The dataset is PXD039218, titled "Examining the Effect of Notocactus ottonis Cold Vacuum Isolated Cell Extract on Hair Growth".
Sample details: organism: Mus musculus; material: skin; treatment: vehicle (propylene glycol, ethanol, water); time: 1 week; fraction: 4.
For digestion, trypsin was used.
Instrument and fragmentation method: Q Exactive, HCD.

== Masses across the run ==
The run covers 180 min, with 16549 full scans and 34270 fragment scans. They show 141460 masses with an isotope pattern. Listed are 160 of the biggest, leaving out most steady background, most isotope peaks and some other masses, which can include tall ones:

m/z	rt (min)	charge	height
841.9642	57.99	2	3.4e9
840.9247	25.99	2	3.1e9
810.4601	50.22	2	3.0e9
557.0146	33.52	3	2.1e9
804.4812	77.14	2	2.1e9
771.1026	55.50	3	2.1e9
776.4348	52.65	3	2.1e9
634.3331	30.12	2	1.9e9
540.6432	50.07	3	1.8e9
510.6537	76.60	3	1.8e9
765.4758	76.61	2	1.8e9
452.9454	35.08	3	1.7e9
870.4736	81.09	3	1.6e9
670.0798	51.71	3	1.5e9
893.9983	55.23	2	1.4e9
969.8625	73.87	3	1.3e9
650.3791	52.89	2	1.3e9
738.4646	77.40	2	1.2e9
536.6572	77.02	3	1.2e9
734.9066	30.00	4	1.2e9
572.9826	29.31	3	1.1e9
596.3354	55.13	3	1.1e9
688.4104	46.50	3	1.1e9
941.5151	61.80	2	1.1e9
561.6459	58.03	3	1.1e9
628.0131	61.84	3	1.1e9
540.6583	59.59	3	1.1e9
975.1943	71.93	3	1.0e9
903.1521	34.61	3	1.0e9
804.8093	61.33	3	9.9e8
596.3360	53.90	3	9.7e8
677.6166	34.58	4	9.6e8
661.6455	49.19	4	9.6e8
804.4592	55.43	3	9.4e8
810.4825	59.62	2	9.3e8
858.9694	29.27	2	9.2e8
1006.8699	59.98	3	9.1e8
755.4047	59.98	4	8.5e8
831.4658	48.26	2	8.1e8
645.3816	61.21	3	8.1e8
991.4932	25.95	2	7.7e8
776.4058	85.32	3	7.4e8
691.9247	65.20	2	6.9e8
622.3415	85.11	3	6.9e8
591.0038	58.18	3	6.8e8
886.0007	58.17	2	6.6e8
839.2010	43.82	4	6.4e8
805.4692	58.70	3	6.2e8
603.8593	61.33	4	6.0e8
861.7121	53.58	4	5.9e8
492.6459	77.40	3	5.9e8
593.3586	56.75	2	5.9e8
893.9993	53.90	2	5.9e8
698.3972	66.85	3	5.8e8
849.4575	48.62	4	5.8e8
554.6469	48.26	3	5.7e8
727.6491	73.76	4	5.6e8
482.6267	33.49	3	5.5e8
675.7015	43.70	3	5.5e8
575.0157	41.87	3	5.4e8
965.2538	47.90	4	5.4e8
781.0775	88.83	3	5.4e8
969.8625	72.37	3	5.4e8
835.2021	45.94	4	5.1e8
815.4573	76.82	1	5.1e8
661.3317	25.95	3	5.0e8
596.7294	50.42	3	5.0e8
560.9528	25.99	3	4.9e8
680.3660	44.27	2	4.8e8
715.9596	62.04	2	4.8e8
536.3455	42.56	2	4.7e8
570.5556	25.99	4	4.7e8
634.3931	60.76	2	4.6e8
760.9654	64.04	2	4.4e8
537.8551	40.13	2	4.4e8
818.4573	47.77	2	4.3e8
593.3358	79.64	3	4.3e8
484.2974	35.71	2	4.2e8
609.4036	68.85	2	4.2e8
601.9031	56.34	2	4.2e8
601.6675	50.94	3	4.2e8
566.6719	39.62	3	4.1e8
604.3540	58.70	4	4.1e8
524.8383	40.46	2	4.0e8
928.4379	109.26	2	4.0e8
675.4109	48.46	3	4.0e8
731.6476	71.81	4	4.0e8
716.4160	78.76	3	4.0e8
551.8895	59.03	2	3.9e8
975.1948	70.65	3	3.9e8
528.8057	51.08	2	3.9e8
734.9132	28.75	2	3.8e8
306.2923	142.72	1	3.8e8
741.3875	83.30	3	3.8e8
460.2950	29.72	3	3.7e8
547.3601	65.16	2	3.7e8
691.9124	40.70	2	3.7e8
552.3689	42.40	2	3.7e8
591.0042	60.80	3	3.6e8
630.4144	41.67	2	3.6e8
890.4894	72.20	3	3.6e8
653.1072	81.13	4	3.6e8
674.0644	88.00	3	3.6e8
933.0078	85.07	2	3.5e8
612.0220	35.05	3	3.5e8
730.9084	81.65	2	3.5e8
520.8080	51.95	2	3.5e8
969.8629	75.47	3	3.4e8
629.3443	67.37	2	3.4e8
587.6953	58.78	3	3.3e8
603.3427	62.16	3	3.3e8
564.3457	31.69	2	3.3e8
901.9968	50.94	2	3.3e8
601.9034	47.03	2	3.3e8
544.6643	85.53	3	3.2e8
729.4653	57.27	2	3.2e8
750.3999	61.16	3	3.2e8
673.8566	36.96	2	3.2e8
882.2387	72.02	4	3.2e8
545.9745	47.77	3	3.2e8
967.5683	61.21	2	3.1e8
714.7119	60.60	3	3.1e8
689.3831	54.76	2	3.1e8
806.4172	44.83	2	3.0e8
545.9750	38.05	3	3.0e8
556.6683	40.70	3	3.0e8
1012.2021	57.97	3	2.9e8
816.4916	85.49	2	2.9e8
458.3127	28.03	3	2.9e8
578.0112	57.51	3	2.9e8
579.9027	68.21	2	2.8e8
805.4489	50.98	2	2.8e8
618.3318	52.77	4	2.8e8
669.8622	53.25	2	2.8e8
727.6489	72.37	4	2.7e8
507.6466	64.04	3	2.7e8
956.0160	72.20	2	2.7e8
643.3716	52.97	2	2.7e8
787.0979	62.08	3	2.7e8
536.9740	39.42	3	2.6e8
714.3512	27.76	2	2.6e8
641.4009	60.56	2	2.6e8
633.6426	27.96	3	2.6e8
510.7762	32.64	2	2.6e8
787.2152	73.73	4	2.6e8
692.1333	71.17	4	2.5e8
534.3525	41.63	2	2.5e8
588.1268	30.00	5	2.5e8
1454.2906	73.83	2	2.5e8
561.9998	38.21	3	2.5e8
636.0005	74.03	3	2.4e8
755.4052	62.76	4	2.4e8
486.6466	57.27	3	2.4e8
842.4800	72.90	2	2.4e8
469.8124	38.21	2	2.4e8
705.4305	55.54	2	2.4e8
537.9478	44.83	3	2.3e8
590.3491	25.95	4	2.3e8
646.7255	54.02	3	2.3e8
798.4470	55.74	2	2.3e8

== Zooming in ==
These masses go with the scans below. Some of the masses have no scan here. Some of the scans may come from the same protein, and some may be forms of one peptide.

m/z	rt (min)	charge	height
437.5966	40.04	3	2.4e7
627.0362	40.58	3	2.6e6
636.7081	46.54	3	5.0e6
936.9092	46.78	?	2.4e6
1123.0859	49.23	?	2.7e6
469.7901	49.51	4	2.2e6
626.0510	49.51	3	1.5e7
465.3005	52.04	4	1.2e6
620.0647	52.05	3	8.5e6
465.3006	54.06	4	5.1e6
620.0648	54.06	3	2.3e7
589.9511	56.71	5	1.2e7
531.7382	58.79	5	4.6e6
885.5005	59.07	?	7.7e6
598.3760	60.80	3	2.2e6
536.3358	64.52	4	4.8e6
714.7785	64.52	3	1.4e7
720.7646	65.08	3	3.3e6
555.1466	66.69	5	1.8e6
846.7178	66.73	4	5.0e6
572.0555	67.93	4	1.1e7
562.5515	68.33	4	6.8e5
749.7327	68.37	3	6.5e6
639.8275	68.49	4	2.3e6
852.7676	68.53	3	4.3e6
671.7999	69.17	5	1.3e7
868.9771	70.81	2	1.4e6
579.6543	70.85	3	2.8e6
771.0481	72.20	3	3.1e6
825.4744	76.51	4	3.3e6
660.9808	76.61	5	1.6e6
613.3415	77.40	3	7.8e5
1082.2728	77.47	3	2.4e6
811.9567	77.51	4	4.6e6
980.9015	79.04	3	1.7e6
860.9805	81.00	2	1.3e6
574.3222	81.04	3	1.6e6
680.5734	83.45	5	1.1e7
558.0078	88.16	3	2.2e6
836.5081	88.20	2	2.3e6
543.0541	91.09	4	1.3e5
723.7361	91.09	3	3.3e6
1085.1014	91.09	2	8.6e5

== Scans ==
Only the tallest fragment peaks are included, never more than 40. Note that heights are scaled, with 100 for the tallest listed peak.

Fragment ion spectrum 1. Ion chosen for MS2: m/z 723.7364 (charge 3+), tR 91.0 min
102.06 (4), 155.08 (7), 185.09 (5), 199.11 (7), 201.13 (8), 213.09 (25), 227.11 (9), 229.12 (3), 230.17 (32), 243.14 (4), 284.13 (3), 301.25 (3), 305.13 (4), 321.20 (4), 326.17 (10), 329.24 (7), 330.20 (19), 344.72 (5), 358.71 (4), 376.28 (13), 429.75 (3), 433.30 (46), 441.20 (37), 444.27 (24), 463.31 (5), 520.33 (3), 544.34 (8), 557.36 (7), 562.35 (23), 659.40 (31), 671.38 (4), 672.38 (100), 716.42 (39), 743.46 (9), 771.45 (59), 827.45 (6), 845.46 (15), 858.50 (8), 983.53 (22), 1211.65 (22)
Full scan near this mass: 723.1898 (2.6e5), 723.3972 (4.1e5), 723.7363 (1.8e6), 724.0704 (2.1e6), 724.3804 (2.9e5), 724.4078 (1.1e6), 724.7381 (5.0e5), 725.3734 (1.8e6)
Peak annotations:
672.38	b4
771.45	b5
433.30	y2
716.42	y5
441.20	int. PDLD
230.17	cleaved tag
659.40	y4
213.09	int. PD
444.27	b2
562.35	y3
1211.65	b9
983.53	b7
330.20	y4++
845.46	y6
376.28	y1
326.17	int. PDL
743.46	a5
227.11	int. PE
201.13	int. DI-CO
544.34	y3-H2O
155.08	int. GP
329.24	b1
199.11	int. PE-CO
557.36	b3
827.45	y6-H2O
185.09	int. PD-CO
358.71	y5++
102.06	E immonium
321.20	y4-H2O++
243.14	int. IE
284.13	int. EGP
301.25	a1
229.12	int. DI
Peptide: (+229.16)-VDIDVPDLDIEGPEGK(+229.16) [almost certain, 99%]

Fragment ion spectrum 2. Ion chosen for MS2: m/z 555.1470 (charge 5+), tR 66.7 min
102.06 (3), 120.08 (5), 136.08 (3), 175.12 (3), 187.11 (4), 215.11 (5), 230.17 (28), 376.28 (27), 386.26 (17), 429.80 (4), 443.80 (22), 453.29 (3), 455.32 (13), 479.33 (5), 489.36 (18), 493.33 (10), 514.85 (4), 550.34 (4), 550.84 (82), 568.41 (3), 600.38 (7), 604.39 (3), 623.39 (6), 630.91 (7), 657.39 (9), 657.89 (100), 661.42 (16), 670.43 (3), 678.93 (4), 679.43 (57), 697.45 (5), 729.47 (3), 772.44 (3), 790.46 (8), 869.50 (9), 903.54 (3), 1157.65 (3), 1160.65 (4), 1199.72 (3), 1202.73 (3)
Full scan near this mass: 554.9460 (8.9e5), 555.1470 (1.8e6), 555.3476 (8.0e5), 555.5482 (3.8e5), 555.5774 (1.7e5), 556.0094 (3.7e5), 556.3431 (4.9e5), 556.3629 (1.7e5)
Peak annotations:
657.89	b8++
550.84	b6++
679.43	y8++
230.17	cleaved tag
376.28	y1
443.80	b4++
489.36	y2
661.42	y4
455.32	int. PK(+229.16)
493.33	b5++
869.50	int. PK(+229.16)LEGD
790.46	y5
600.38	b7++
630.91	y7++
623.39	b11+++
697.45	int. PK(+229.16)LE
215.11	int. VD
187.11	int. VD-CO
568.41	int. PK(+229.16)L
604.39	y3
670.43	y8-H2O++
453.29	y8+++
903.54	y6
772.44	y5-H2O
102.06	E immonium
Peptide: (+229.16)-IK(+229.16)GEVDVDVPK(+229.16)LEGDLK(+229.16) isolated at M+1 [almost certain, 99%]

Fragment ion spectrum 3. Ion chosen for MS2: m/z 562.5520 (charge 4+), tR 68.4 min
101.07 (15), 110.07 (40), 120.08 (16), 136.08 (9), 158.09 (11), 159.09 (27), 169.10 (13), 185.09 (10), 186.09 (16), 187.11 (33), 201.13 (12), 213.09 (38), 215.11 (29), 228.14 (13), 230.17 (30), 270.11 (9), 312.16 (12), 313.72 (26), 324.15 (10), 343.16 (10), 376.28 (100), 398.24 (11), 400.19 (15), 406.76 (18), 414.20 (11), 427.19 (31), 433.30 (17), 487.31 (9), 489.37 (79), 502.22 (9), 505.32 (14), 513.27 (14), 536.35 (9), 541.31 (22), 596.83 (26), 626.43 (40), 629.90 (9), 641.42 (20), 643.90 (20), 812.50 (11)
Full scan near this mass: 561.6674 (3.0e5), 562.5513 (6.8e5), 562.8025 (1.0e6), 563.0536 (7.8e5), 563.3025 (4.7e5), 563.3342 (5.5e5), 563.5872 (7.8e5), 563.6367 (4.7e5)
Peak annotations:
376.28	y1
489.37	y2
110.07	H immonium
626.43	y3
213.09	int. PD
187.11	a2
427.19	int. PDVD
230.17	cleaved tag
215.11	b2
159.09	W immonium
596.83	y8-NH3++
313.72	y3++
541.31	y7++
406.76	y4++
186.09	int. NA
101.07	Q immonium
400.19	int. DVQG
513.27	b5
228.14	int. IN
169.10	int. AP
312.16	int. PDV
812.50	y4
158.09	int. NA-CO
414.20	int. DINA
398.24	y4-NH3++
185.09	int. PD-CO
324.15	int. WH
343.16	int. DIN
270.11	int. GPD
Peptide: VDINAPDVDVQGPDWHLK(+229.16) [highly likely, 90%]

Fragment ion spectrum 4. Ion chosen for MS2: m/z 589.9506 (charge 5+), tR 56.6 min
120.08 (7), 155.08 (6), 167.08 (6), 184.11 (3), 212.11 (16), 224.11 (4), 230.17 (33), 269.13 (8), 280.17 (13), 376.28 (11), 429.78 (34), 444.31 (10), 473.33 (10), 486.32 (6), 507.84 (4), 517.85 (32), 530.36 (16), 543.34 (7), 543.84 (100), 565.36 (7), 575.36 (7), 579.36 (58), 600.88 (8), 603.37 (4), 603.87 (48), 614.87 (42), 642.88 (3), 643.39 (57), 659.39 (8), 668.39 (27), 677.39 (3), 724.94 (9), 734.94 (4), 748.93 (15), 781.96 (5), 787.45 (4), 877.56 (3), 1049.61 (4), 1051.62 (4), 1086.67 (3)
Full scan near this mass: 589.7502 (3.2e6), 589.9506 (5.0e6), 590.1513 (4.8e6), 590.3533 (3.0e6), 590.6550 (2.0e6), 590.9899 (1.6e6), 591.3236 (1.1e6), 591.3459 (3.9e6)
Peak annotations:
543.84	b6++
579.36	b7++
643.39	b9++
603.87	y7++
614.87	b8++
429.78	b4++
230.17	cleaved tag
517.85	y5++
668.39	y8++
530.36	y3
212.11	int. PN
748.93	b11++
376.28	y1
473.33	y2
444.31	y4++
724.94	y9++
659.39	y8-H2O++
269.13	int. GPN
575.36	y6++
120.08	F immonium
486.32	b5++
155.08	int. GP
781.96	y10++
1086.67	b6
184.11	int. PN-CO
677.39	int. GDFK(+229.16)
Peptide: (+229.16)-VK(+229.16)GDLDAAGPNLEGDFK(+229.16)GPK(+229.16) isolated at M+1 [almost certain, 99%]

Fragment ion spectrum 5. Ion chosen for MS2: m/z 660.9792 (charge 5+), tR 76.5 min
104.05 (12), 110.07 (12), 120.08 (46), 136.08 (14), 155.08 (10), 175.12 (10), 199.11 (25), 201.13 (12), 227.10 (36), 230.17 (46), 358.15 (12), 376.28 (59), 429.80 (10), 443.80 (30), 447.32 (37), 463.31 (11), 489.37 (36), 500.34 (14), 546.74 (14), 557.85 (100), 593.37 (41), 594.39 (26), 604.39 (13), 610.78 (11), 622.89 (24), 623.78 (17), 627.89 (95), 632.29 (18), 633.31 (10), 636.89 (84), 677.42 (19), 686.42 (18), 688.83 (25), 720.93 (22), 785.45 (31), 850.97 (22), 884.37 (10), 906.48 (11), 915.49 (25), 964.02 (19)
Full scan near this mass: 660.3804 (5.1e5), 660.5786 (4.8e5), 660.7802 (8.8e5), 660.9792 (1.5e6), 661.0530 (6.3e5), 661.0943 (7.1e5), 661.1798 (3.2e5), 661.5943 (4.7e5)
Peak annotations:
557.85	b6++
627.89	y9++
636.89	b8++
376.28	y1
230.17	cleaved tag
593.37	b7++
489.37	y2
227.10	int. PE
785.45	y12++
443.80	b4++
199.11	int. PE-CO
915.49	y14++
850.97	y13++
720.93	y11++
964.02	y15++
677.42	b9-H2O++
686.42	b9++
500.34	b5++
604.39	y3
104.05	M immonium
358.15	int. PEM
906.48	y14-H2O++
155.08	int. GP
Peptide: (+229.16)-LK(+229.16)GEIDASVPEMEADLRGPQVDIK(+229.16) isolated at M+3 [almost certain, 99%]

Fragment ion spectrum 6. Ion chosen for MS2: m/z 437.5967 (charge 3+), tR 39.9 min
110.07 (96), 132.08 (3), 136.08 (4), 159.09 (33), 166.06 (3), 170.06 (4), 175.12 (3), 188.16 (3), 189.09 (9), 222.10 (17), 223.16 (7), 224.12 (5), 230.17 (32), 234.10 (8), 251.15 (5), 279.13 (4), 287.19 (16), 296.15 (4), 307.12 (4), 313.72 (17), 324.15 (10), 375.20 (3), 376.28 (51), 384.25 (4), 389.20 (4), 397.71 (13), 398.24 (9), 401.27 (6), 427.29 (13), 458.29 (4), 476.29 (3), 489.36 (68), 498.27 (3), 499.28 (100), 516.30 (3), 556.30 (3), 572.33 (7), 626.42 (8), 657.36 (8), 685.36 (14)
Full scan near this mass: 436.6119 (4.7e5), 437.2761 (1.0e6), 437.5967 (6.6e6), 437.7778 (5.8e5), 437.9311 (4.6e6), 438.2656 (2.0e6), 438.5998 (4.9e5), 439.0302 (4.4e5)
Compared with scan 3, the neutral mass is about 936.41 Da lighter. The peaks in common include that scan's y1, y2, y3 and y3++.
Peak annotations:
499.28	b3
110.07	H immonium
489.36	y2
376.28	y1
159.09	W immonium
230.17	cleaved tag
313.72	y3++
287.19	b1
685.36	b4
324.15	int. WH
398.24	y4-NH3++
626.42	y3
657.36	a4
223.16	int. HL-CO
251.15	int. HL
296.15	int. WH-CO
384.25	b2
Peptide: (+229.16)-GPDWHLK(+229.16) [almost certain, 99%]

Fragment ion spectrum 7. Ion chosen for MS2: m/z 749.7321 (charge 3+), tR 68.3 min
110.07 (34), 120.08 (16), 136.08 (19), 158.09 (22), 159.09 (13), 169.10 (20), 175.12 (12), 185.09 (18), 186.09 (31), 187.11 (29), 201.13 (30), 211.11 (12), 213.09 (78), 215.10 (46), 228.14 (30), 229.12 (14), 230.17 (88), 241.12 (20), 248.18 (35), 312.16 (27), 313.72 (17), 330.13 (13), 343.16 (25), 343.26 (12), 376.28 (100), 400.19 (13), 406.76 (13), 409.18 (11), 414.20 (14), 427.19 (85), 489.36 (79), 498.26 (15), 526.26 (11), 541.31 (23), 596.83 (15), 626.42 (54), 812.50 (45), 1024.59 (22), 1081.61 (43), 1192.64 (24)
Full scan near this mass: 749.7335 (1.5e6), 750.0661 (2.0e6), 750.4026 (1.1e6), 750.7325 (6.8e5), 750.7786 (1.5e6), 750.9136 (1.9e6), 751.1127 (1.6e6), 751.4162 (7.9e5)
The same neutral mass as scan 3, in a different charge state and at about the same time. The peaks in common include that scan's b2, y1, y2, y3, y3++, y4, y4++ and y7++.
Peak annotations:
376.28	y1
230.17	cleaved tag
427.19	int. PDVD
489.36	y2
213.09	int. PD
626.42	y3
215.10	b2
812.50	y4
1081.61	y7
110.07	H immonium
186.09	int. NA
228.14	int. IN
201.13	int. DI-CO
187.11	a2
312.16	int. PDV
343.16	int. DIN
1192.64	y8-NH3
541.31	y7++
158.09	int. NA-CO
1024.59	y6
169.10	int. AP
185.09	int. PD-CO
313.72	y3++
596.83	y8-NH3++
229.12	int. DI
414.20	int. DINA
159.09	W immonium
330.13	int. DVD
400.19	int. DVQG
406.76	y4++
526.26	int. PDVDV
Peptide: VDINAPDVDVQGPDWHLK(+229.16) [highly likely, 90%]

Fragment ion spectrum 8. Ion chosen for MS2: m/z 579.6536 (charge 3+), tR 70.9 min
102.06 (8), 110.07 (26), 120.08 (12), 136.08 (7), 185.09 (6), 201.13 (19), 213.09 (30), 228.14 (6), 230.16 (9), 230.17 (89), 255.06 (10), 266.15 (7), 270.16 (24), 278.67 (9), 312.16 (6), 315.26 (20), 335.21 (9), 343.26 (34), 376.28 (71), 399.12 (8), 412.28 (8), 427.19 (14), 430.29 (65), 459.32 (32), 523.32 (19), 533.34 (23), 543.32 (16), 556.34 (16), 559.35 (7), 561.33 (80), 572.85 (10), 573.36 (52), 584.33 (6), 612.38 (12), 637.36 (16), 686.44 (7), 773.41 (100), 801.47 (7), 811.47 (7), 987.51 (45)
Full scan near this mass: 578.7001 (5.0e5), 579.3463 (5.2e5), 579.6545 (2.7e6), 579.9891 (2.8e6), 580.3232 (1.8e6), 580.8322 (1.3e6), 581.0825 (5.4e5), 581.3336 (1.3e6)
Peak annotations:
773.41	b5
230.17	cleaved tag
561.33	b3
376.28	y1
430.29	b2
573.36	y3-CH4SO
987.51	b7
343.26	b1
459.32	y2-CH4SO
213.09	int. PD
533.34	a3
315.26	a1
523.32	y2
543.32	b3-H2O
637.36	y3
427.19	int. PDVD
412.28	b2-H2O
801.47	y5-CH4SO
686.44	y4-CH4SO
185.09	int. PD-CO
312.16	int. PDV
228.14	int. LN
Peptide: (+229.16)-ISMPDVDLNM(+15.99)K(+229.16) [almost certain, 99%]

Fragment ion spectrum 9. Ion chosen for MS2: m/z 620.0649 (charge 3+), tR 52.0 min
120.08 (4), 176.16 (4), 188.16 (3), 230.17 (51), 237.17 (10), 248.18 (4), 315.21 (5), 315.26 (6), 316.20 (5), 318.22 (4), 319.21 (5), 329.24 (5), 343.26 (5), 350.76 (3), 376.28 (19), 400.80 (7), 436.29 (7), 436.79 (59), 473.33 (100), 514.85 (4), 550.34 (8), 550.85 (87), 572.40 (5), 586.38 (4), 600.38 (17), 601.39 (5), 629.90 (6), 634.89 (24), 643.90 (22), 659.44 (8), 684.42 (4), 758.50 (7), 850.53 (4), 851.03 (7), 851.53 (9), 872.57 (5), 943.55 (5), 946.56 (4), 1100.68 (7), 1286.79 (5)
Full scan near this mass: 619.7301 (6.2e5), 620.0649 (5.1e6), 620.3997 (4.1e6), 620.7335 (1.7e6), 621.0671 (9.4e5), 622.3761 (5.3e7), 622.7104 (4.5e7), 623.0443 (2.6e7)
Peak annotations:
473.33	y2
550.85	b6++
436.79	b4++
230.17	cleaved tag
634.89	b8-H2O++
643.90	b8++
376.28	y1
600.38	b7++
237.17	y2++
659.44	y4
758.50	y5
1100.68	b6
315.26	a1
572.40	y3
1286.79	b8
343.26	b1
872.57	b4
684.42	b9-H2O++
350.76	b2++
Peptide: (+229.16)-IK(+229.16)GDIDVSVPK(+229.16) [almost certain, 99%]

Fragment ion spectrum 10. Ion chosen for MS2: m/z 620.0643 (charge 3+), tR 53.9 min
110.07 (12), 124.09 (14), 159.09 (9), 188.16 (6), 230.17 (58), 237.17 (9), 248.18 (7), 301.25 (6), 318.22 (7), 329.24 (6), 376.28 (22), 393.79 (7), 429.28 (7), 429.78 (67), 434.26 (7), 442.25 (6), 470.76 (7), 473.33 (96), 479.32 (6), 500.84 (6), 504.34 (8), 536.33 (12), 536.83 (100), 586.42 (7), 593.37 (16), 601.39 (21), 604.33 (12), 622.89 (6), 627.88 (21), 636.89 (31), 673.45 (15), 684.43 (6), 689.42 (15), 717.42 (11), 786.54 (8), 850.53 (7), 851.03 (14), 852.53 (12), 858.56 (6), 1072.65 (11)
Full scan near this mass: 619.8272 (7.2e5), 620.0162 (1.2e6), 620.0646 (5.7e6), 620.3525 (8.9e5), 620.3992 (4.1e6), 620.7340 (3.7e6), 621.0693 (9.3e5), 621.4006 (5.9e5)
Peak annotations:
536.83	b6++
473.33	y2
429.78	b4++
230.17	cleaved tag
636.89	b8++
376.28	y1
627.88	b8-H2O++
593.37	b7++
673.45	y4
1072.65	b6
237.17	y2++
786.54	y5
586.42	y3
479.32	b5++
329.24	b1
684.43	b9-H2O++
858.56	b4
301.25	a1
Peptide: (+229.16)-VK(+229.16)GDVDISLPK(+229.16) [almost certain, 99%]

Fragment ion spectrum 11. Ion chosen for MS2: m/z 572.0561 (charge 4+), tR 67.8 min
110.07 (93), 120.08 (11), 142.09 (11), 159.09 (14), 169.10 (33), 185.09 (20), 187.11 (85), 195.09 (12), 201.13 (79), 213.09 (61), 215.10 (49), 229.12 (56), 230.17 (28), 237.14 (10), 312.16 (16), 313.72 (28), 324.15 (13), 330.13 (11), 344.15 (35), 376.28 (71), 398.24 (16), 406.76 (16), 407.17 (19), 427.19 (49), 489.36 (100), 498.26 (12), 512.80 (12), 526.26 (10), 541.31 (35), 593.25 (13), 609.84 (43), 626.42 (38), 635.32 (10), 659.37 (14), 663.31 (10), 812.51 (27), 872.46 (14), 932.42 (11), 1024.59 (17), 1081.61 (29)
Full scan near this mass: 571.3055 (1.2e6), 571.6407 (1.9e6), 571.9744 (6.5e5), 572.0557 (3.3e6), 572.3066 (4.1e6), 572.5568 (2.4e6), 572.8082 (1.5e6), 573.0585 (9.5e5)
Compared with scan 6, this peptide measures about 974.43 Da heavier. The peaks in common include that scan's y1, y2, y3 and y3++.
Peak annotations:
489.36	y2
110.07	H immonium
187.11	a2
201.13	int. DI-CO
376.28	y1
213.09	int. PD
229.12	int. DI
215.10	b2
427.19	int. DVPD
609.84	y8++
626.42	y3
344.15	int. DID
541.31	y7++
1081.61	y7
230.17	cleaved tag
313.72	y3++
812.51	y4
185.09	int. PD-CO
407.17	int. HGPD
1024.59	y6
406.76	y4++
398.24	y4-NH3++
312.16	int. DVP
159.09	W immonium
659.37	y9++
872.46	y13++
324.15	int. WH
195.09	int. HG
512.80	y6++
330.13	int. DVD
663.31	int. PDVDVH
237.14	int. VH
526.26	int. PDVDV
Peptide: VDIDVPDVDVHGPDWHLK(+229.16) [almost certain, 99%]

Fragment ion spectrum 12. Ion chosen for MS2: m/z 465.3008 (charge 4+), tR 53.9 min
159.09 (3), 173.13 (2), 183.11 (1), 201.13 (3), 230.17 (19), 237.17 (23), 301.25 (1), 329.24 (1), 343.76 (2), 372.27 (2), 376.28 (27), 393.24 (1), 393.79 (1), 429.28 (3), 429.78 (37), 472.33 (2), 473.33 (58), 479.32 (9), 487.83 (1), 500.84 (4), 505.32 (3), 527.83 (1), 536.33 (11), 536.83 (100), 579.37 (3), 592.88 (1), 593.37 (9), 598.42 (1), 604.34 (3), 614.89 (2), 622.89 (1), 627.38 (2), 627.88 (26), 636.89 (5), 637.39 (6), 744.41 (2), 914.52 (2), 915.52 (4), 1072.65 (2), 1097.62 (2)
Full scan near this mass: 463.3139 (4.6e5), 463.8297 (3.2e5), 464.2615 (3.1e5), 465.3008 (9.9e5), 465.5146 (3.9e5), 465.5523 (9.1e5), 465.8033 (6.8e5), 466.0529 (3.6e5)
Same neutral mass as scan 10, in a different charge state and at about the same time. Recurring here: scan 10's b5++, b6, b6++, b7++, b8++, y1, y2 and y2++.
Peak annotations:
536.83	b6++
473.33	y2
429.78	b4++
376.28	y1
627.88	b8-H2O++
237.17	y2++
230.17	cleaved tag
593.37	b7++
479.32	b5++
637.39	b8++ 13C
636.89	b8++
201.13	int. IS
1072.65	b6
173.13	int. IS-CO
343.76	b2++
372.27	b3++
301.25	a1
329.24	b1
183.11	int. IS-H2O
527.83	b6-H2O++
Peptide: (+229.16)-VK(+229.16)GDVDISLPK(+229.16) [almost certain, 99%]

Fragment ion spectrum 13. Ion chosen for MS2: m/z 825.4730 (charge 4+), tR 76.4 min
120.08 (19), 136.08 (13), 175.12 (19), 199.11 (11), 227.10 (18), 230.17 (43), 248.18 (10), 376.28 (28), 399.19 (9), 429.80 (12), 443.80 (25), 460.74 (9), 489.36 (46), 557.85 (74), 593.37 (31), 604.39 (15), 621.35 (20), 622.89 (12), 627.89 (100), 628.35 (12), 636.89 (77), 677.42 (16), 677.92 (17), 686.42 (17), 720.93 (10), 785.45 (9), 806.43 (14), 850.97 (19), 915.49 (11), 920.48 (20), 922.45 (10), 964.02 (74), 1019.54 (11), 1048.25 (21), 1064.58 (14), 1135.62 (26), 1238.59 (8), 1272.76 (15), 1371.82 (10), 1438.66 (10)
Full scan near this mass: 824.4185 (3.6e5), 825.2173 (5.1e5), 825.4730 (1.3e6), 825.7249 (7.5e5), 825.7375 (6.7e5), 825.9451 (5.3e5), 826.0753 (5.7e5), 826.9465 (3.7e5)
Peak annotations:
627.89	y9++
636.89	b8++
557.85	b6++
964.02	y15++
489.36	y2
230.17	cleaved tag
593.37	b7++
376.28	y1
443.80	b4++
850.97	y13++
227.10	int. PE
686.42	b9++
677.92	b9-H2O++ 13C
677.42	b9-H2O++
1272.76	b8
604.39	y3
199.11	int. PE-CO
915.49	y14++
720.93	y11++
785.45	y12++
Peptide: (+229.16)-LK(+229.16)GEIDASVPEMEADLRGPQVDIK(+229.16) isolated at M+1 [almost certain, 99%]

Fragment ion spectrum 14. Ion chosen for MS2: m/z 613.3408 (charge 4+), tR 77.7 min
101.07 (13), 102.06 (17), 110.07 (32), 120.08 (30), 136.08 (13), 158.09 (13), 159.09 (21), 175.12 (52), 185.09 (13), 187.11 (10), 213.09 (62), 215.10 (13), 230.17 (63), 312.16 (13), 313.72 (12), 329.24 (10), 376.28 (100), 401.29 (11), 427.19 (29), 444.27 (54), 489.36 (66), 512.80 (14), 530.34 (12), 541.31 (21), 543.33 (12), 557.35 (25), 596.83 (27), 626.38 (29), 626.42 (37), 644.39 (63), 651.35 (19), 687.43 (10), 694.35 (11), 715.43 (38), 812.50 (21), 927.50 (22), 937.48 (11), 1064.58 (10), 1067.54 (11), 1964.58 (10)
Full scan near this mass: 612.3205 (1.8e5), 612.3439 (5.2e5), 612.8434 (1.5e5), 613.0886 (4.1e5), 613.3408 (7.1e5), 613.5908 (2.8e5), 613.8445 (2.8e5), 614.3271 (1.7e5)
Peak annotations:
376.28	y1
489.36	y2
230.17	cleaved tag
644.39	b4
213.09	int. PD
444.27	b2
715.43	b5
626.42	y3
110.07	H immonium
427.19	int. PDVD
626.38	b4-H2O
596.83	y8-NH3++
557.35	b3
927.50	b7
812.50	y4
159.09	W immonium
541.31	y7++
512.80	y6++
185.09	int. PD-CO
215.10	int. DV
312.16	int. PDV
101.07	Q immonium
313.72	y3++
687.43	a5
329.24	b1
187.11	int. DV-CO
1064.58	y7-NH3
Peptide: (+229.16)-VDISAPDVDVQGPDWHLK(+229.16) isolated at M+1 [almost certain, 99%]

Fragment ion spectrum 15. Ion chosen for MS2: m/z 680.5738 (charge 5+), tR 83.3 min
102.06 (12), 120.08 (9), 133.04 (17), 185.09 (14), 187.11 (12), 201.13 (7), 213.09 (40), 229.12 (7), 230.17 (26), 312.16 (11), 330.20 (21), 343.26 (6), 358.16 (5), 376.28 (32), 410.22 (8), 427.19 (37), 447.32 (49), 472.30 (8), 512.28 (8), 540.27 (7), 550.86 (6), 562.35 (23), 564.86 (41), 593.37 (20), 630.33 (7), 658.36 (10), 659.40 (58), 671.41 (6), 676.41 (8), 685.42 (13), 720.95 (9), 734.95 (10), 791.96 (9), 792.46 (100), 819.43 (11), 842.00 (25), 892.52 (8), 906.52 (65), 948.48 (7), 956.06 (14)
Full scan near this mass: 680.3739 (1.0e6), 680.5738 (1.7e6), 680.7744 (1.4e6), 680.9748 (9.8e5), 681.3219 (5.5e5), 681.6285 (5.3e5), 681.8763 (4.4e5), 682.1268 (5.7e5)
Peak annotations:
792.46	b11++
906.52	b13++
659.40	y4
447.32	y2
564.86	b6++
213.09	int. PD
427.19	int. PDVD
376.28	y1
230.17	cleaved tag
842.00	b12++
562.35	y3
330.20	y4++
593.37	b7++
133.04	C(cam) immonium
185.09	int. PS
956.06	b14++
685.42	b9++
187.11	int. SV
102.06	E immonium
819.43	y5
312.16	int. VPD
734.95	b10++
658.36	b4
676.41	b9-H2O++
472.30	b2
410.22	y5++
948.48	y6
201.13	int. VE-CO
229.12	int. VE
540.27	int. PDVDL
343.26	b1
358.16	int. DLE
Peptide: (+229.16)-LEGELK(+229.16)GPSVDVEVPDVDLEC(+57.02)PDAK(+229.16) isolated at M+1 [almost certain, 99%]

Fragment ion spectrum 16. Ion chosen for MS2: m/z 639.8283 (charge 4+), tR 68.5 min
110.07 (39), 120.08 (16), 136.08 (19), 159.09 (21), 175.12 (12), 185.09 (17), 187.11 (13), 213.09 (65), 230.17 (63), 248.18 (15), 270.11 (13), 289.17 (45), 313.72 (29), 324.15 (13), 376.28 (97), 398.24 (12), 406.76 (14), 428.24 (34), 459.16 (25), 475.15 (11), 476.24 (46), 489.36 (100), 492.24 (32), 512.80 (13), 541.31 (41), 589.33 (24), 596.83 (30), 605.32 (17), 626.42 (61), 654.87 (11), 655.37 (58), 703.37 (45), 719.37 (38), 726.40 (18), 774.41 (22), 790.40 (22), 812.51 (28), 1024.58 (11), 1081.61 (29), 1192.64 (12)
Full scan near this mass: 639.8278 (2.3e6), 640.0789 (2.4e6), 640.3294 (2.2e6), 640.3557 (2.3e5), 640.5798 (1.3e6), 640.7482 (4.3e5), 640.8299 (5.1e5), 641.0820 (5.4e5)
Relative to scan 6, the neutral mass is about 1245.52 Da heavier. Shared peaks include that scan's y1, y2, y3 and y3++.
Peak annotations:
489.36	y2
376.28	y1
213.09	int. PD
230.17	cleaved tag
626.42	y3
476.24	b2
703.37	b4
541.31	y7++
110.07	H immonium
596.83	y8-NH3++
313.72	y3++
1081.61	y7
812.51	y4
589.33	b3
774.41	b5
159.09	W immonium
185.09	int. PD-CO
406.76	y4++
512.80	y6++
324.15	int. WH
270.11	int. GPD
398.24	y4-NH3++
1192.64	y8-NH3
654.87	y9++
1024.58	y6
475.15	int. PDM(+15.99)D
Peptide: (+229.16)-MDINAPDM(+15.99)DVQGPDWHLK(+229.16) [more likely than not, 65%]; (+229.16)-M(+15.99)DINAPDMDVQGPDWHLK(+229.16) [less likely, 35%]
The fragments leave the site open.

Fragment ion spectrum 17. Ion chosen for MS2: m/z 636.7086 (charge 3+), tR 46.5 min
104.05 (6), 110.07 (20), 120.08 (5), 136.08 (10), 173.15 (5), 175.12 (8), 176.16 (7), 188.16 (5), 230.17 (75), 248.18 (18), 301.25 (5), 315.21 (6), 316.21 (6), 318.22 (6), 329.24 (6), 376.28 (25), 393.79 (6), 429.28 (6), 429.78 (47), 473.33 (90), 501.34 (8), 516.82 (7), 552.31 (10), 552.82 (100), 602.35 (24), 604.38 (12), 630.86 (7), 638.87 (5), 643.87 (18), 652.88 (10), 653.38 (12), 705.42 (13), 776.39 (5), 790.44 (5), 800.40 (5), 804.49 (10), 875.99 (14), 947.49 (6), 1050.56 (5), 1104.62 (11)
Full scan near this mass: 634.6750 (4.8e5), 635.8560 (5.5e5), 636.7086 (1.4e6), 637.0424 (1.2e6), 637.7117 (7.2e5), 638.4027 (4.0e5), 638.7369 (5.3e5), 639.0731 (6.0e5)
Peak annotations:
552.82	b6++
473.33	y2
230.17	cleaved tag
429.78	b4++
376.28	y1
602.35	b7++
643.87	b8-H2O++
705.42	y4
653.38	b8++ 13C
604.38	y3
1104.62	b6
804.49	y5
652.88	b8++
329.24	b1
104.05	M immonium
1050.56	y7
790.44	y10++
301.25	a1
Peptide: (+229.16)-VK(+229.16)GDMDVTMPK(+229.16) [almost certain, 99%]

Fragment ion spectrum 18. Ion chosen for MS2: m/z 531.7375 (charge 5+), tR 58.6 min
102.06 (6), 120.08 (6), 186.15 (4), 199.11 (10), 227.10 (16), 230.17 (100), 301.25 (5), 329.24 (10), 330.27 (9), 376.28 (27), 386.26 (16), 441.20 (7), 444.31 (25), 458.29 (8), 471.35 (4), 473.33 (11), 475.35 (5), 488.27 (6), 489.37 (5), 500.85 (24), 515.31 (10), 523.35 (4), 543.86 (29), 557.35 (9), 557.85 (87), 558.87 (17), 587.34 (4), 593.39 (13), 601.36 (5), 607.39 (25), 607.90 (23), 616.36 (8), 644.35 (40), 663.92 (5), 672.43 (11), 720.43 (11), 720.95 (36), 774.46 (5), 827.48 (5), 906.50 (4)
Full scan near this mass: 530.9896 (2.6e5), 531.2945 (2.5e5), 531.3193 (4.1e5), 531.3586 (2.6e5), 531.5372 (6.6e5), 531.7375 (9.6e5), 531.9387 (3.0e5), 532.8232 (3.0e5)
Peak annotations:
230.17	cleaved tag
557.85	b6++
644.35	b4
720.95	y9++
376.28	y1
444.31	y4++
607.39	b7++
500.85	y5++
607.90	y7++
227.10	int. PE
720.43	b9++
473.33	y2
672.43	y8++
329.24	b1
199.11	int. PE-CO
515.31	b3
616.36	a4
458.29	b2
441.20	int. PEVD
102.06	E immonium
827.48	b11++
301.25	a1
471.35	int. IK(+229.16)
Peptide: (+229.16)-VEGEIK(+229.16)VPEVDIK(+229.16)GPK(+229.16) isolated at M+1 [almost certain, 99%]

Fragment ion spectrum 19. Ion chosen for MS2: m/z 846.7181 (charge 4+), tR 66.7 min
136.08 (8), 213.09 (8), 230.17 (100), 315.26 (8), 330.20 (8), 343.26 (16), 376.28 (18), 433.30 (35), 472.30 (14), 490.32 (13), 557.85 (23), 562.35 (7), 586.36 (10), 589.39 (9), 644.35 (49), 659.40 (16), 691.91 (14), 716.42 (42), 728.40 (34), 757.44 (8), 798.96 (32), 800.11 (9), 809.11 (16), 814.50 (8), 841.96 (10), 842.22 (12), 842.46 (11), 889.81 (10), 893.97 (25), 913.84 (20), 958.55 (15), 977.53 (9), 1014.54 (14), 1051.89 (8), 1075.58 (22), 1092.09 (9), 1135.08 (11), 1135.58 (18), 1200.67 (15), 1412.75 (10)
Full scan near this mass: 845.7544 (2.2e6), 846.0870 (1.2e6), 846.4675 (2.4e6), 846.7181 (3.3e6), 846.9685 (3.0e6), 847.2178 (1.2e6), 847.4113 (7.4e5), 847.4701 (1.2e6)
Peak annotations:
230.17	cleaved tag
644.35	b4
716.42	y5
433.30	y2
728.40	b16+++
798.96	b11++
893.97	y14++
557.85	b6++
913.84	y21+++
1135.58	y19++ 13C
376.28	y1
809.11	b18+++
659.40	y4
343.26	b1
1200.67	y9
958.55	y7
472.30	b2
691.91	b9++
842.22	parent-NH3++++
842.46	parent-NH3++++ 13C
1135.08	y19++
889.81	b20+++
841.96	parent-H2O++++
586.36	b7++
1412.75	y11
1092.09	b16++
977.53	b14-NH3++
757.44	b5
315.26	a1
213.09	int. PD
330.20	y4++
562.35	y3
Peptide: (+229.16)-LEGDLK(+229.16)GPNVDMSRPDIEIEGPEGK(+229.16) isolated at M+1 [almost certain, 99%]

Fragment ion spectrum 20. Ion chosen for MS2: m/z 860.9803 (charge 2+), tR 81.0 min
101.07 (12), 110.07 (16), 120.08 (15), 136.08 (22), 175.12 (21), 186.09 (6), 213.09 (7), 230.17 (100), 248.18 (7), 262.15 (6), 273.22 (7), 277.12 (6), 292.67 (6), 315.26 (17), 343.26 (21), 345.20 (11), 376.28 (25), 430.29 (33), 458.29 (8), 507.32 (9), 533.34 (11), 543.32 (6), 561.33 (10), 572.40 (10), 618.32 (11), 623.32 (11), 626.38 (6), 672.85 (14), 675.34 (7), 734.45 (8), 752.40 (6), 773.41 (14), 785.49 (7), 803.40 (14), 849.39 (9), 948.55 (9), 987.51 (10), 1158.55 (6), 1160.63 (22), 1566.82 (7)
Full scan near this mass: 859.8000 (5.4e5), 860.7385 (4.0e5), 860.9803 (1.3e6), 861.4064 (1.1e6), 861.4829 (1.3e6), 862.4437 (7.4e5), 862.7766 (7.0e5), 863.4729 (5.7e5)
Compared with scan 8, this peptide measures about 15.99 Da lighter. The peaks in common include scan 8's b1, b2, b3, b5, b7 and y1. Shifted by that mass: that scan's y2 to 507.32.
Peak annotations:
230.17	cleaved tag
430.29	b2
376.28	y1
1160.63	y8
343.26	b1
315.26	a1
773.41	b5
533.34	a3
987.51	b7
561.33	b3
507.32	y2
948.55	y6
734.45	y4
543.32	b3-H2O
Peptide: (+229.16)-ISMPDVDLNMK(+229.16) [almost certain, 99%]

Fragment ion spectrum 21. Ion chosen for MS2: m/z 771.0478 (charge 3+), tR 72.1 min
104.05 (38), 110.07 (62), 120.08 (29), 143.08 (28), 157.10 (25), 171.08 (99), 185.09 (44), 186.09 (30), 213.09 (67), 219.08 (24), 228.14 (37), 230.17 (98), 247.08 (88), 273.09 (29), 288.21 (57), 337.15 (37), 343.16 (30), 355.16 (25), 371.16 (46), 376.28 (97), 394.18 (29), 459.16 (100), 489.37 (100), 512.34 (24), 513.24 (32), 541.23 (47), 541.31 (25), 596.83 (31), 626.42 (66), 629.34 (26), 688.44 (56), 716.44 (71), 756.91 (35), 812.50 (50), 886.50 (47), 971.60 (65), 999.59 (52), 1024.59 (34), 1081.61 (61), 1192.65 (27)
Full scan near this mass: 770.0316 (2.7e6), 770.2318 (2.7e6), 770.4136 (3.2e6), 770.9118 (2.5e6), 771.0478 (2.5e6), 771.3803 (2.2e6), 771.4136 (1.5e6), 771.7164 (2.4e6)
Against scan 6, the neutral mass is about 1000.35 Da heavier. Recurring here: that scan's y1, y2 and y3.
Peak annotations:
489.37	y2
459.16	int. PDMD
230.17	cleaved tag
376.28	y1
247.08	b2
626.42	y3
110.07	H immonium
1081.61	y7
812.50	y4
104.05	M immonium
1024.59	y6
596.83	y8-NH3++
343.16	int. DIN
1192.65	y8-NH3
541.31	y7++
219.08	a2
Peptide: MDINAPDMDVQGPDWHLK(+229.16) [highly likely, 90%]

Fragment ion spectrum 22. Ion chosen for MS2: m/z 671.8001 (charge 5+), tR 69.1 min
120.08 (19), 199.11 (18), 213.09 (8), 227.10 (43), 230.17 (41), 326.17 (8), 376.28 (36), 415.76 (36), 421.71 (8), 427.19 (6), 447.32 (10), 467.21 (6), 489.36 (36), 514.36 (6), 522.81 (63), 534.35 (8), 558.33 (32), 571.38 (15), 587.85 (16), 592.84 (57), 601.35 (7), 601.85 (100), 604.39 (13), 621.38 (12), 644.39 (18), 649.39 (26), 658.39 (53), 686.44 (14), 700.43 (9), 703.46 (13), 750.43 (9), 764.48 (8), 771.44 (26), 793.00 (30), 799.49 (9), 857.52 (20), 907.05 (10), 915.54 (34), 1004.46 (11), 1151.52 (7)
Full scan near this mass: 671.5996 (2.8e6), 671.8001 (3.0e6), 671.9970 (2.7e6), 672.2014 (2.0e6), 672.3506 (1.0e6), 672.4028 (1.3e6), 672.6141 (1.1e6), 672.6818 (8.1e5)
Peak annotations:
601.85	b8++
522.81	b6++
592.84	b8-H2O++
658.39	b9++
227.10	int. PE
230.17	cleaved tag
489.36	y2
376.28	y1
415.76	b4++
915.54	y6
558.33	b7++
793.00	y11++
649.39	b9-H2O++
771.44	b11++
857.52	y12++
199.11	int. PE-CO
571.38	int. GGVK(+229.16)
686.44	y8++
703.46	y4
604.39	y3
907.05	y13++
213.09	int. PD
764.48	y10++
326.17	int. PEV
427.19	int. PDVD
514.36	int. GVK(+229.16)
Peptide: (+229.16)-GK(+229.16)ADVDASLPEVEGGVK(+229.16)VPDVDIK(+229.16) isolated at M+1 [almost certain, 99%]

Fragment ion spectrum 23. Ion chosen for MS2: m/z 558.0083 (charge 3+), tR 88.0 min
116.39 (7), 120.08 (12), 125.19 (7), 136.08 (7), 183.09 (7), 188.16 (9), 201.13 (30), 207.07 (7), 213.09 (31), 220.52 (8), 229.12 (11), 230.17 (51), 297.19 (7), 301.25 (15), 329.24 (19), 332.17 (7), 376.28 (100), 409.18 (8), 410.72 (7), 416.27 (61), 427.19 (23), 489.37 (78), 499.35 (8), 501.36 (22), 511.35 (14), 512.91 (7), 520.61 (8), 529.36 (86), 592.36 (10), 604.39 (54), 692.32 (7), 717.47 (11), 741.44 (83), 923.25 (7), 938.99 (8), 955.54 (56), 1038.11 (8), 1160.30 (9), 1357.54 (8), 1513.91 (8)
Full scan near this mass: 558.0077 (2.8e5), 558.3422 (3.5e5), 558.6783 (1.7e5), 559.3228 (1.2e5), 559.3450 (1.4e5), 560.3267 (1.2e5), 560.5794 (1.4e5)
Peak annotations:
376.28	y1
529.36	b3
741.44	b5
489.37	y2
416.27	b2
955.54	b7
604.39	y3
230.17	cleaved tag
213.09	int. PD
201.13	int. SL
427.19	int. PDVD
501.36	a3
329.24	b1
301.25	a1
511.35	b3-H2O
229.12	int. DL
717.47	y4
Peptide: (+229.16)-VSLPDVDLDLK(+229.16) [almost certain, 99%]

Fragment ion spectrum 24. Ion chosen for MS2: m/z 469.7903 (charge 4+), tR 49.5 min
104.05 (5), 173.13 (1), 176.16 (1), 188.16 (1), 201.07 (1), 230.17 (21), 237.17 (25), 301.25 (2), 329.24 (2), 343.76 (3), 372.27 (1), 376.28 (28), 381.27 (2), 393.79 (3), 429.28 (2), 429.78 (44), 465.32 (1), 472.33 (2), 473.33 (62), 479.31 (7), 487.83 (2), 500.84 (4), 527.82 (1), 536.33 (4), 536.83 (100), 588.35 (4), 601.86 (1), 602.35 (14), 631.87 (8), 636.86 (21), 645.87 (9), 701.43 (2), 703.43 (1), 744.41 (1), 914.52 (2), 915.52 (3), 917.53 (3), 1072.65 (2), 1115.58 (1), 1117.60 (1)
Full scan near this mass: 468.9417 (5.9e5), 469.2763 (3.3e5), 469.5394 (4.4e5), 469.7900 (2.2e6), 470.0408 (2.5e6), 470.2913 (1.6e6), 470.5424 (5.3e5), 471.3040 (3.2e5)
Peak annotations:
536.83	b6++
473.33	y2
429.78	b4++
376.28	y1
237.17	y2++
636.86	b8-H2O++
230.17	cleaved tag
602.35	b7++
645.87	b8++
479.31	b5++
104.05	M immonium
343.76	b2++
329.24	b1
301.25	a1
1072.65	b6
527.82	b6-H2O++
372.27	b3++
Peptide: (+229.16)-VK(+229.16)GDVDMSLPK(+229.16) [almost certain, 99%]

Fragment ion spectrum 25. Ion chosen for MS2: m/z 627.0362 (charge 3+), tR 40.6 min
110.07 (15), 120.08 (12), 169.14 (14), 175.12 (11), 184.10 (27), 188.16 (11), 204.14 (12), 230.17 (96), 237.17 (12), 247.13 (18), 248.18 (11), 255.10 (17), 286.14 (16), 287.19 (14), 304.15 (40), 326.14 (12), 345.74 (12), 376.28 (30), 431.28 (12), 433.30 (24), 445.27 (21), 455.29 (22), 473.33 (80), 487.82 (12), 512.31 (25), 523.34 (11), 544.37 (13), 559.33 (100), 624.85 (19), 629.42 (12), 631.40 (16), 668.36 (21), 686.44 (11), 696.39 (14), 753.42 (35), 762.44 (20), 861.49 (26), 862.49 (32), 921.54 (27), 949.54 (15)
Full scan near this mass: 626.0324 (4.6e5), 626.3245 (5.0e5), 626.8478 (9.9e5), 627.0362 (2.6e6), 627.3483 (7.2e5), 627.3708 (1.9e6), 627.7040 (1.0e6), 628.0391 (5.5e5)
Peak annotations:
559.33	b6++
230.17	cleaved tag
473.33	y2
376.28	y1
668.36	b8++
445.27	b4++
762.44	y5
624.85	b7++
631.40	y4
544.37	y3
237.17	y2++
Peptide: (+229.16)-MK(+229.16)GNLDMSAPK(+229.16) [almost certain, 99%]

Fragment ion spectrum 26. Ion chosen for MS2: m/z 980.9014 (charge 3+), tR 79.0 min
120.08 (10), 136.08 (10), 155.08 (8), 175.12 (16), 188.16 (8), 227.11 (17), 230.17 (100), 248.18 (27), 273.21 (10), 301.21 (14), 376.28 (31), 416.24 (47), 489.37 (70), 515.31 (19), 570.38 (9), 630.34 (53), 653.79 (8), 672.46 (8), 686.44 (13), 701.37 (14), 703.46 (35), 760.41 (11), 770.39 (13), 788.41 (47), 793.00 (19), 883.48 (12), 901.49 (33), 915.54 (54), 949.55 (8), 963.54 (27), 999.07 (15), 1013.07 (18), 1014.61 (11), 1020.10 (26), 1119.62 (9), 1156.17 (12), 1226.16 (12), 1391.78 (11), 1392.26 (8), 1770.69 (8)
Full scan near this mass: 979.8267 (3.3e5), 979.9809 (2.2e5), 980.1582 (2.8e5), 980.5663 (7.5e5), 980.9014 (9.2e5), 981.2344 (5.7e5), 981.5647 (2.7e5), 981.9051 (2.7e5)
Peak annotations:
230.17	cleaved tag
489.37	y2
915.54	y6
630.34	b4
788.41	b6
416.24	b2
703.46	y4
901.49	b7
376.28	y1
963.54	b15++
1020.10	y15++
515.31	b3
793.00	y11++
1013.07	b16++
227.11	int. PE
301.21	b1
701.37	b5
686.44	y8++
770.39	b6-H2O
883.48	b7-H2O
1226.16	b20++
1014.61	y7
760.41	a6
273.21	a1
Peptide: (+229.16)-ADVDASLPEVEGGVK(+229.16)VPDVDIK(+229.16) isolated at M+1 [almost certain, 99%]

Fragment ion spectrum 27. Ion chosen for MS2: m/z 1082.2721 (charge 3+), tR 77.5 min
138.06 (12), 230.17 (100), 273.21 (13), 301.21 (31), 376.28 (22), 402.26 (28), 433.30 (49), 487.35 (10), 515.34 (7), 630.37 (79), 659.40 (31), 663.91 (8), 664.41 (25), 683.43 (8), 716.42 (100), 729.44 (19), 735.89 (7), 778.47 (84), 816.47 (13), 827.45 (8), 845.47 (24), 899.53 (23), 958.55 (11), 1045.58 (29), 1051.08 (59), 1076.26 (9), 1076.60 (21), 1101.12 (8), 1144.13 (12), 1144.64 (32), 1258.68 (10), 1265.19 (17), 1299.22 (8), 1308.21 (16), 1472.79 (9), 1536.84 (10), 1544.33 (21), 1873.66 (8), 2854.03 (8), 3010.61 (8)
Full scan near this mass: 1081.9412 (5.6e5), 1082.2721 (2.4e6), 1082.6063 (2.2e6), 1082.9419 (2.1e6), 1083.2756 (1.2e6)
Peak annotations:
716.42	y5
230.17	cleaved tag
778.47	b11++
630.37	b4
1051.08	b16++
433.30	y2
1144.64	y9
659.40	y4
301.21	b1
1045.58	y8
402.26	b2
664.41	b9++
845.47	y6
899.53	b13++
376.28	y1
1076.60	parent-NH3+++
729.44	b5
1265.19	b20++
1308.21	y21++
273.21	a1
816.47	b6
1144.13	b18++
958.55	y7
487.35	a3
1258.68	y20++
1076.26	parent-H2O+++
1472.79	y24++
827.45	y6-H2O
683.43	int. PK(+229.16)LD
1299.22	y21-H2O++
515.34	b3
Peptide: (+229.16)-ATIDVSGPK(+229.16)LDIETSDVSLEGPEGK(+229.16) [almost certain, 99%]

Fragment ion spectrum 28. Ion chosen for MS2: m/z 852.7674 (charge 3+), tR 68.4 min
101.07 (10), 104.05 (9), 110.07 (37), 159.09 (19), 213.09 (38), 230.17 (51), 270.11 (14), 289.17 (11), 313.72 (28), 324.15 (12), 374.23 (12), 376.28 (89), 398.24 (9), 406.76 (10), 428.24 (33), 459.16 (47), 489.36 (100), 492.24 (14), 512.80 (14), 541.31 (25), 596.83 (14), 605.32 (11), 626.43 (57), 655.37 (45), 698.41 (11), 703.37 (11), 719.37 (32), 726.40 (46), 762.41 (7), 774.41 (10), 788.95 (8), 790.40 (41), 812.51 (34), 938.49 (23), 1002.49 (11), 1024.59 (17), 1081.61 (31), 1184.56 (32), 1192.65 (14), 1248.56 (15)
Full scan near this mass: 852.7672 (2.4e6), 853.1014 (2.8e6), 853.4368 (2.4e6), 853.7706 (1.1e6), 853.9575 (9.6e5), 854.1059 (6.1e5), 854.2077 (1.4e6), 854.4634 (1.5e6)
Compared with scan 21, this peptide measures about 245.16 Da heavier. Recurring here: scan 21's y1, y2, y3, y4, y6, y7 and y7++. Moved by the same mass: scan 21's b2 to 492.24.
Peak annotations:
489.36	y2
376.28	y1
626.43	y3
230.17	cleaved tag
459.16	int. PDMD
726.40	b5-CH4SO
655.37	b4-CH4SO
790.40	b5
213.09	int. PD
110.07	H immonium
812.51	y4
428.24	b2-CH4SO
719.37	b4
1184.56	b9-CH4SO
1081.61	y7
313.72	y3++
541.31	y7++
938.49	b7-CH4SO
159.09	W immonium
1024.59	y6
1248.56	b9
1192.65	y8-NH3
492.24	b2
512.80	y6++
596.83	y8-NH3++
270.11	int. GPD
324.15	int. WH
605.32	b3
1002.49	b7
101.07	Q immonium
406.76	y4++
104.05	M immonium
398.24	y4-NH3++
762.41	a5
Peptide: (+229.16)-M(+15.99)DINAPDMDVQGPDWHLK(+229.16) [almost certain, 99%]

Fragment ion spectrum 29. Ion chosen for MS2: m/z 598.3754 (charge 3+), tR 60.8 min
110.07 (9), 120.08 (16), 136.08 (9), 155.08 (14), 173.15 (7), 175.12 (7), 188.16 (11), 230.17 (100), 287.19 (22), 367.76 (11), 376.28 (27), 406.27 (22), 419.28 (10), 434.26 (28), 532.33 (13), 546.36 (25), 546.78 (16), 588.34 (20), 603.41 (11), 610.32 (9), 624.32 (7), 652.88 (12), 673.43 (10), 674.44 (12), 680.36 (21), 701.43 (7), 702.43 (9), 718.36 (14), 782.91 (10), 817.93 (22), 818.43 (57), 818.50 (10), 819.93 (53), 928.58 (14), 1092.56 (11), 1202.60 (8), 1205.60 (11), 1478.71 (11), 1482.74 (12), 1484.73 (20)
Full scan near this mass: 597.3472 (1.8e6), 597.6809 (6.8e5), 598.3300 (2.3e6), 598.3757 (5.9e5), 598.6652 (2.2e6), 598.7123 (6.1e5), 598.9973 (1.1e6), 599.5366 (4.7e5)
Peak annotations:
230.17	cleaved tag
376.28	y1
120.08	F immonium
928.58	y6
652.88	b7++
603.41	y3
367.76	b2++
Peptide: (+229.16)-FK(+229.16)MPEVNIK(+229.16) [highly likely, 90%]

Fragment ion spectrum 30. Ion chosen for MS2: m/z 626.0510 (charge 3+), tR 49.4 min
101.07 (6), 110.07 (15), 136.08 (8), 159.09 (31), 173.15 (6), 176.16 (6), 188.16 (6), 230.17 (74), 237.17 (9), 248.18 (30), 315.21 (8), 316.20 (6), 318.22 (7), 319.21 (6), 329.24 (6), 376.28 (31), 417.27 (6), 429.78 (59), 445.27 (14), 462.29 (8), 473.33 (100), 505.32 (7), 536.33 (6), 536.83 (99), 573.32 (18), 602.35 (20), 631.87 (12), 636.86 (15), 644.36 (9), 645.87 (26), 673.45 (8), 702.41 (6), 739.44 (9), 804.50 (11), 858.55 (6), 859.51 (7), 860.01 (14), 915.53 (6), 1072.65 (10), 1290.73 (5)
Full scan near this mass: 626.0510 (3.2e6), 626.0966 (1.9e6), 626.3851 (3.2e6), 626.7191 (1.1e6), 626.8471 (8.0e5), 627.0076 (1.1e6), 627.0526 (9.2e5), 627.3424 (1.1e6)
The same neutral mass as scan 24, in a different charge state and at about the same time. The peaks in common include scan 24's b4++, b6, b6++, b7++, b8++, y1, y2 and y2++.
Peak annotations:
473.33	y2
536.83	b6++
230.17	cleaved tag
429.78	b4++
376.28	y1
645.87	b8++
602.35	b7++
636.86	b8-H2O++
804.50	y5
1072.65	b6
237.17	y2++
673.45	y4
858.55	b4
702.41	b9++
329.24	b1
1290.73	b8
Peptide: (+229.16)-VK(+229.16)GDVDMSLPK(+229.16) [almost certain, 99%]

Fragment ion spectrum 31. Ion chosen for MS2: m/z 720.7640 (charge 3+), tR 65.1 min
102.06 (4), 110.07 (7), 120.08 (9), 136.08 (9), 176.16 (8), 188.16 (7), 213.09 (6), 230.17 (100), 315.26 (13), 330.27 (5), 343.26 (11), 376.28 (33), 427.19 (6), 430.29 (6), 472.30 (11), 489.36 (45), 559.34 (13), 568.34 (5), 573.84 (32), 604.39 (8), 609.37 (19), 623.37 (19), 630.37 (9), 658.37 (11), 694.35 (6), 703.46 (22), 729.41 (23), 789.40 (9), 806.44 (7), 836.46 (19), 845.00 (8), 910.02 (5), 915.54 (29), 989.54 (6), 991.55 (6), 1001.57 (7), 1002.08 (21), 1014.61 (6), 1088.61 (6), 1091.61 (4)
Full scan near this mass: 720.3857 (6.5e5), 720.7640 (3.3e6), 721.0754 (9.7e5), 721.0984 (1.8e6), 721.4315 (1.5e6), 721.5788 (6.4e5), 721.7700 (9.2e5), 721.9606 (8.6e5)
Peak annotations:
230.17	cleaved tag
489.36	y2
376.28	y1
573.84	b6++
915.54	y6
729.41	b9++
703.46	y4
836.46	b11++
623.37	b7++
315.26	a1
472.30	b2
343.26	b1
658.37	b4
630.37	a4
789.40	b5
845.00	y11++
604.39	y3
213.09	int. PD
1014.61	y7
427.19	int. PDVD
102.06	E immonium
Peptide: (+229.16)-IEGEMK(+229.16)VPDVDIK(+229.16) [almost certain, 99%]

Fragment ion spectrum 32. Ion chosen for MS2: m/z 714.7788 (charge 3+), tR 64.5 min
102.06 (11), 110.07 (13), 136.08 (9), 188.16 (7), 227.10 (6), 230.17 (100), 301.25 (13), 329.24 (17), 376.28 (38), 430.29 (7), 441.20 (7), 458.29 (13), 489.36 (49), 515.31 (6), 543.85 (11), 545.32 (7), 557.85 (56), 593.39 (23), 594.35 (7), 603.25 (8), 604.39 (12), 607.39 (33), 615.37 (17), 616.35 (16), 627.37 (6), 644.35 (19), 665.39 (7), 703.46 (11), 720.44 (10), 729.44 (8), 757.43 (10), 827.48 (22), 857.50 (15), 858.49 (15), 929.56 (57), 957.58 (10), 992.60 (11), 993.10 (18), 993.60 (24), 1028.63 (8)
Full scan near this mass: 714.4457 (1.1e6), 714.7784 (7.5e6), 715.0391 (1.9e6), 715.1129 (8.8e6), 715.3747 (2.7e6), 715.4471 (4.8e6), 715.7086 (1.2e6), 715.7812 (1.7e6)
Peak annotations:
230.17	cleaved tag
929.56	y6
557.85	b6++
489.36	y2
376.28	y1
607.39	b7++
827.48	b11++
644.35	b4
329.24	b1
616.35	a4
458.29	b2
301.25	a1
604.39	y3
703.46	y4
102.06	E immonium
720.44	b9++
757.43	b5
729.44	a5
1028.63	y7
430.29	a2
441.20	int. PEVD
515.31	b3
227.10	int. PE
Peptide: (+229.16)-VEGEIK(+229.16)VPEVDIK(+229.16) [almost certain, 99%]

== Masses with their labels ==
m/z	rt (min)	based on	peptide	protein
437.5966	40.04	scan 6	(+229.16)-GPDWHLK(+229.16)	Ahnak
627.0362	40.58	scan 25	(+229.16)-MK(+229.16)GNLDMSAPK(+229.16)	Ahnak
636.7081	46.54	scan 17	(+229.16)-VK(+229.16)GDMDVTMPK(+229.16)	Ahnak
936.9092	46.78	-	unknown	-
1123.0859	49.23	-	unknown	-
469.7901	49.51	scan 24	(+229.16)-VK(+229.16)GDVDMSLPK(+229.16)	Ahnak
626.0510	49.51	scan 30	(+229.16)-VK(+229.16)GDVDMSLPK(+229.16)	Ahnak
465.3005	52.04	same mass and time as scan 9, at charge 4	(+229.16)-IK(+229.16)GDIDVSVPK(+229.16)	Ahnak
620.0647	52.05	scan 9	(+229.16)-IK(+229.16)GDIDVSVPK(+229.16)	Ahnak
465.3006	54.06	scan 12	(+229.16)-VK(+229.16)GDVDISLPK(+229.16)	Ahnak
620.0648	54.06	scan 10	(+229.16)-VK(+229.16)GDVDISLPK(+229.16)	Ahnak
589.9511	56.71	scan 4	(+229.16)-VK(+229.16)GDLDAAGPNLEGDFK(+229.16)GPK(+229.16) isolated at M+1	Ahnak
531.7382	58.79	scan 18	(+229.16)-VEGEIK(+229.16)VPEVDIK(+229.16)GPK(+229.16) isolated at M+1	Ahnak
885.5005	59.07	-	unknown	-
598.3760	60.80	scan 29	(+229.16)-FK(+229.16)MPEVNIK(+229.16)	Ahnak
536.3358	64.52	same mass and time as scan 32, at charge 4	(+229.16)-VEGEIK(+229.16)VPEVDIK(+229.16)	Ahnak
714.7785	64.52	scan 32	(+229.16)-VEGEIK(+229.16)VPEVDIK(+229.16)	Ahnak
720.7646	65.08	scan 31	(+229.16)-IEGEMK(+229.16)VPDVDIK(+229.16)	Ahnak
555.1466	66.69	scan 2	(+229.16)-IK(+229.16)GEVDVDVPK(+229.16)LEGDLK(+229.16) isolated at M+1	Ahnak
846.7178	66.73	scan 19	(+229.16)-LEGDLK(+229.16)GPNVDMSRPDIEIEGPEGK(+229.16) isolated at M+1	Ahnak
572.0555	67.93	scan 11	VDIDVPDVDVHGPDWHLK(+229.16)	Ahnak
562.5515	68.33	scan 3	VDINAPDVDVQGPDWHLK(+229.16)	Ahnak
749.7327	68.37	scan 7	VDINAPDVDVQGPDWHLK(+229.16)	Ahnak
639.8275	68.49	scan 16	(+229.16)-MDINAPDM(+15.99)DVQGPDWHLK(+229.16) (site uncertain)	Ahnak
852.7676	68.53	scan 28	(+229.16)-M(+15.99)DINAPDMDVQGPDWHLK(+229.16)	Ahnak
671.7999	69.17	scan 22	(+229.16)-GK(+229.16)ADVDASLPEVEGGVK(+229.16)VPDVDIK(+229.16) isolated at M+1	Ahnak
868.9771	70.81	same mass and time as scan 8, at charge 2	(+229.16)-ISMPDVDLNM(+15.99)K(+229.16)	Ahnak
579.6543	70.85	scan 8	(+229.16)-ISMPDVDLNM(+15.99)K(+229.16)	Ahnak
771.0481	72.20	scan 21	MDINAPDMDVQGPDWHLK(+229.16)	Ahnak
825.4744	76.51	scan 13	(+229.16)-LK(+229.16)GEIDASVPEMEADLRGPQVDIK(+229.16) isolated at M+1	Ahnak
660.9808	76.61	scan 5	(+229.16)-LK(+229.16)GEIDASVPEMEADLRGPQVDIK(+229.16) isolated at M+3	Ahnak
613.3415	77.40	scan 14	(+229.16)-VDISAPDVDVQGPDWHLK(+229.16) isolated at M+1	Ahnak
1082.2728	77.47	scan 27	(+229.16)-ATIDVSGPK(+229.16)LDIETSDVSLEGPEGK(+229.16)	Ahnak
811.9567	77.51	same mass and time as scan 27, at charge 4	(+229.16)-ATIDVSGPK(+229.16)LDIETSDVSLEGPEGK(+229.16)	Ahnak
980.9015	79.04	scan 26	(+229.16)-ADVDASLPEVEGGVK(+229.16)VPDVDIK(+229.16) isolated at M+1	Ahnak
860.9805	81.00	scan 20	(+229.16)-ISMPDVDLNMK(+229.16)	Ahnak
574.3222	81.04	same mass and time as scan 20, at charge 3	(+229.16)-ISMPDVDLNMK(+229.16)	Ahnak
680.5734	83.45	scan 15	(+229.16)-LEGELK(+229.16)GPSVDVEVPDVDLEC(+57.02)PDAK(+229.16) isolated at M+1	Ahnak
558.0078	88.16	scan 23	(+229.16)-VSLPDVDLDLK(+229.16)	Ahnak
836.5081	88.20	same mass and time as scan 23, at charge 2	(+229.16)-VSLPDVDLDLK(+229.16)	Ahnak
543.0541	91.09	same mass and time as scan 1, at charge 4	(+229.16)-VDIDVPDLDIEGPEGK(+229.16)	Ahnak
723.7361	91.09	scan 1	(+229.16)-VDIDVPDLDIEGPEGK(+229.16)	Ahnak
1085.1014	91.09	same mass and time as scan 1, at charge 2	(+229.16)-VDIDVPDLDIEGPEGK(+229.16)	Ahnak

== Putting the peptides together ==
- Scans 1, 2, 3, 4, 5, 6, 7, 8, 9, 10, 11, 12, 13, 14, 15, 16, 17, 18, 19, 20, 21, 22, 23, 24, 25, 26, 27, 28, 29, 30, 31 and 32: 25 peptides of AHNAK nucleoprotein (Ahnak, E9Q616, Mus musculus). These scans cover residues 1066-1076, 1080-1090, 1152-1176, 1194-1204, 1219-1231, 1235-1252, 1359-1376, 1460-1483, 1779-1789, 1860-1875, 1907-1930, 1992-2016, 2310-2320, 2384-2419, 2451-2461, 2478-2495, 2590-2623, 2833-2843, 2935-2943 and 3157-3176 of its 5656 residues.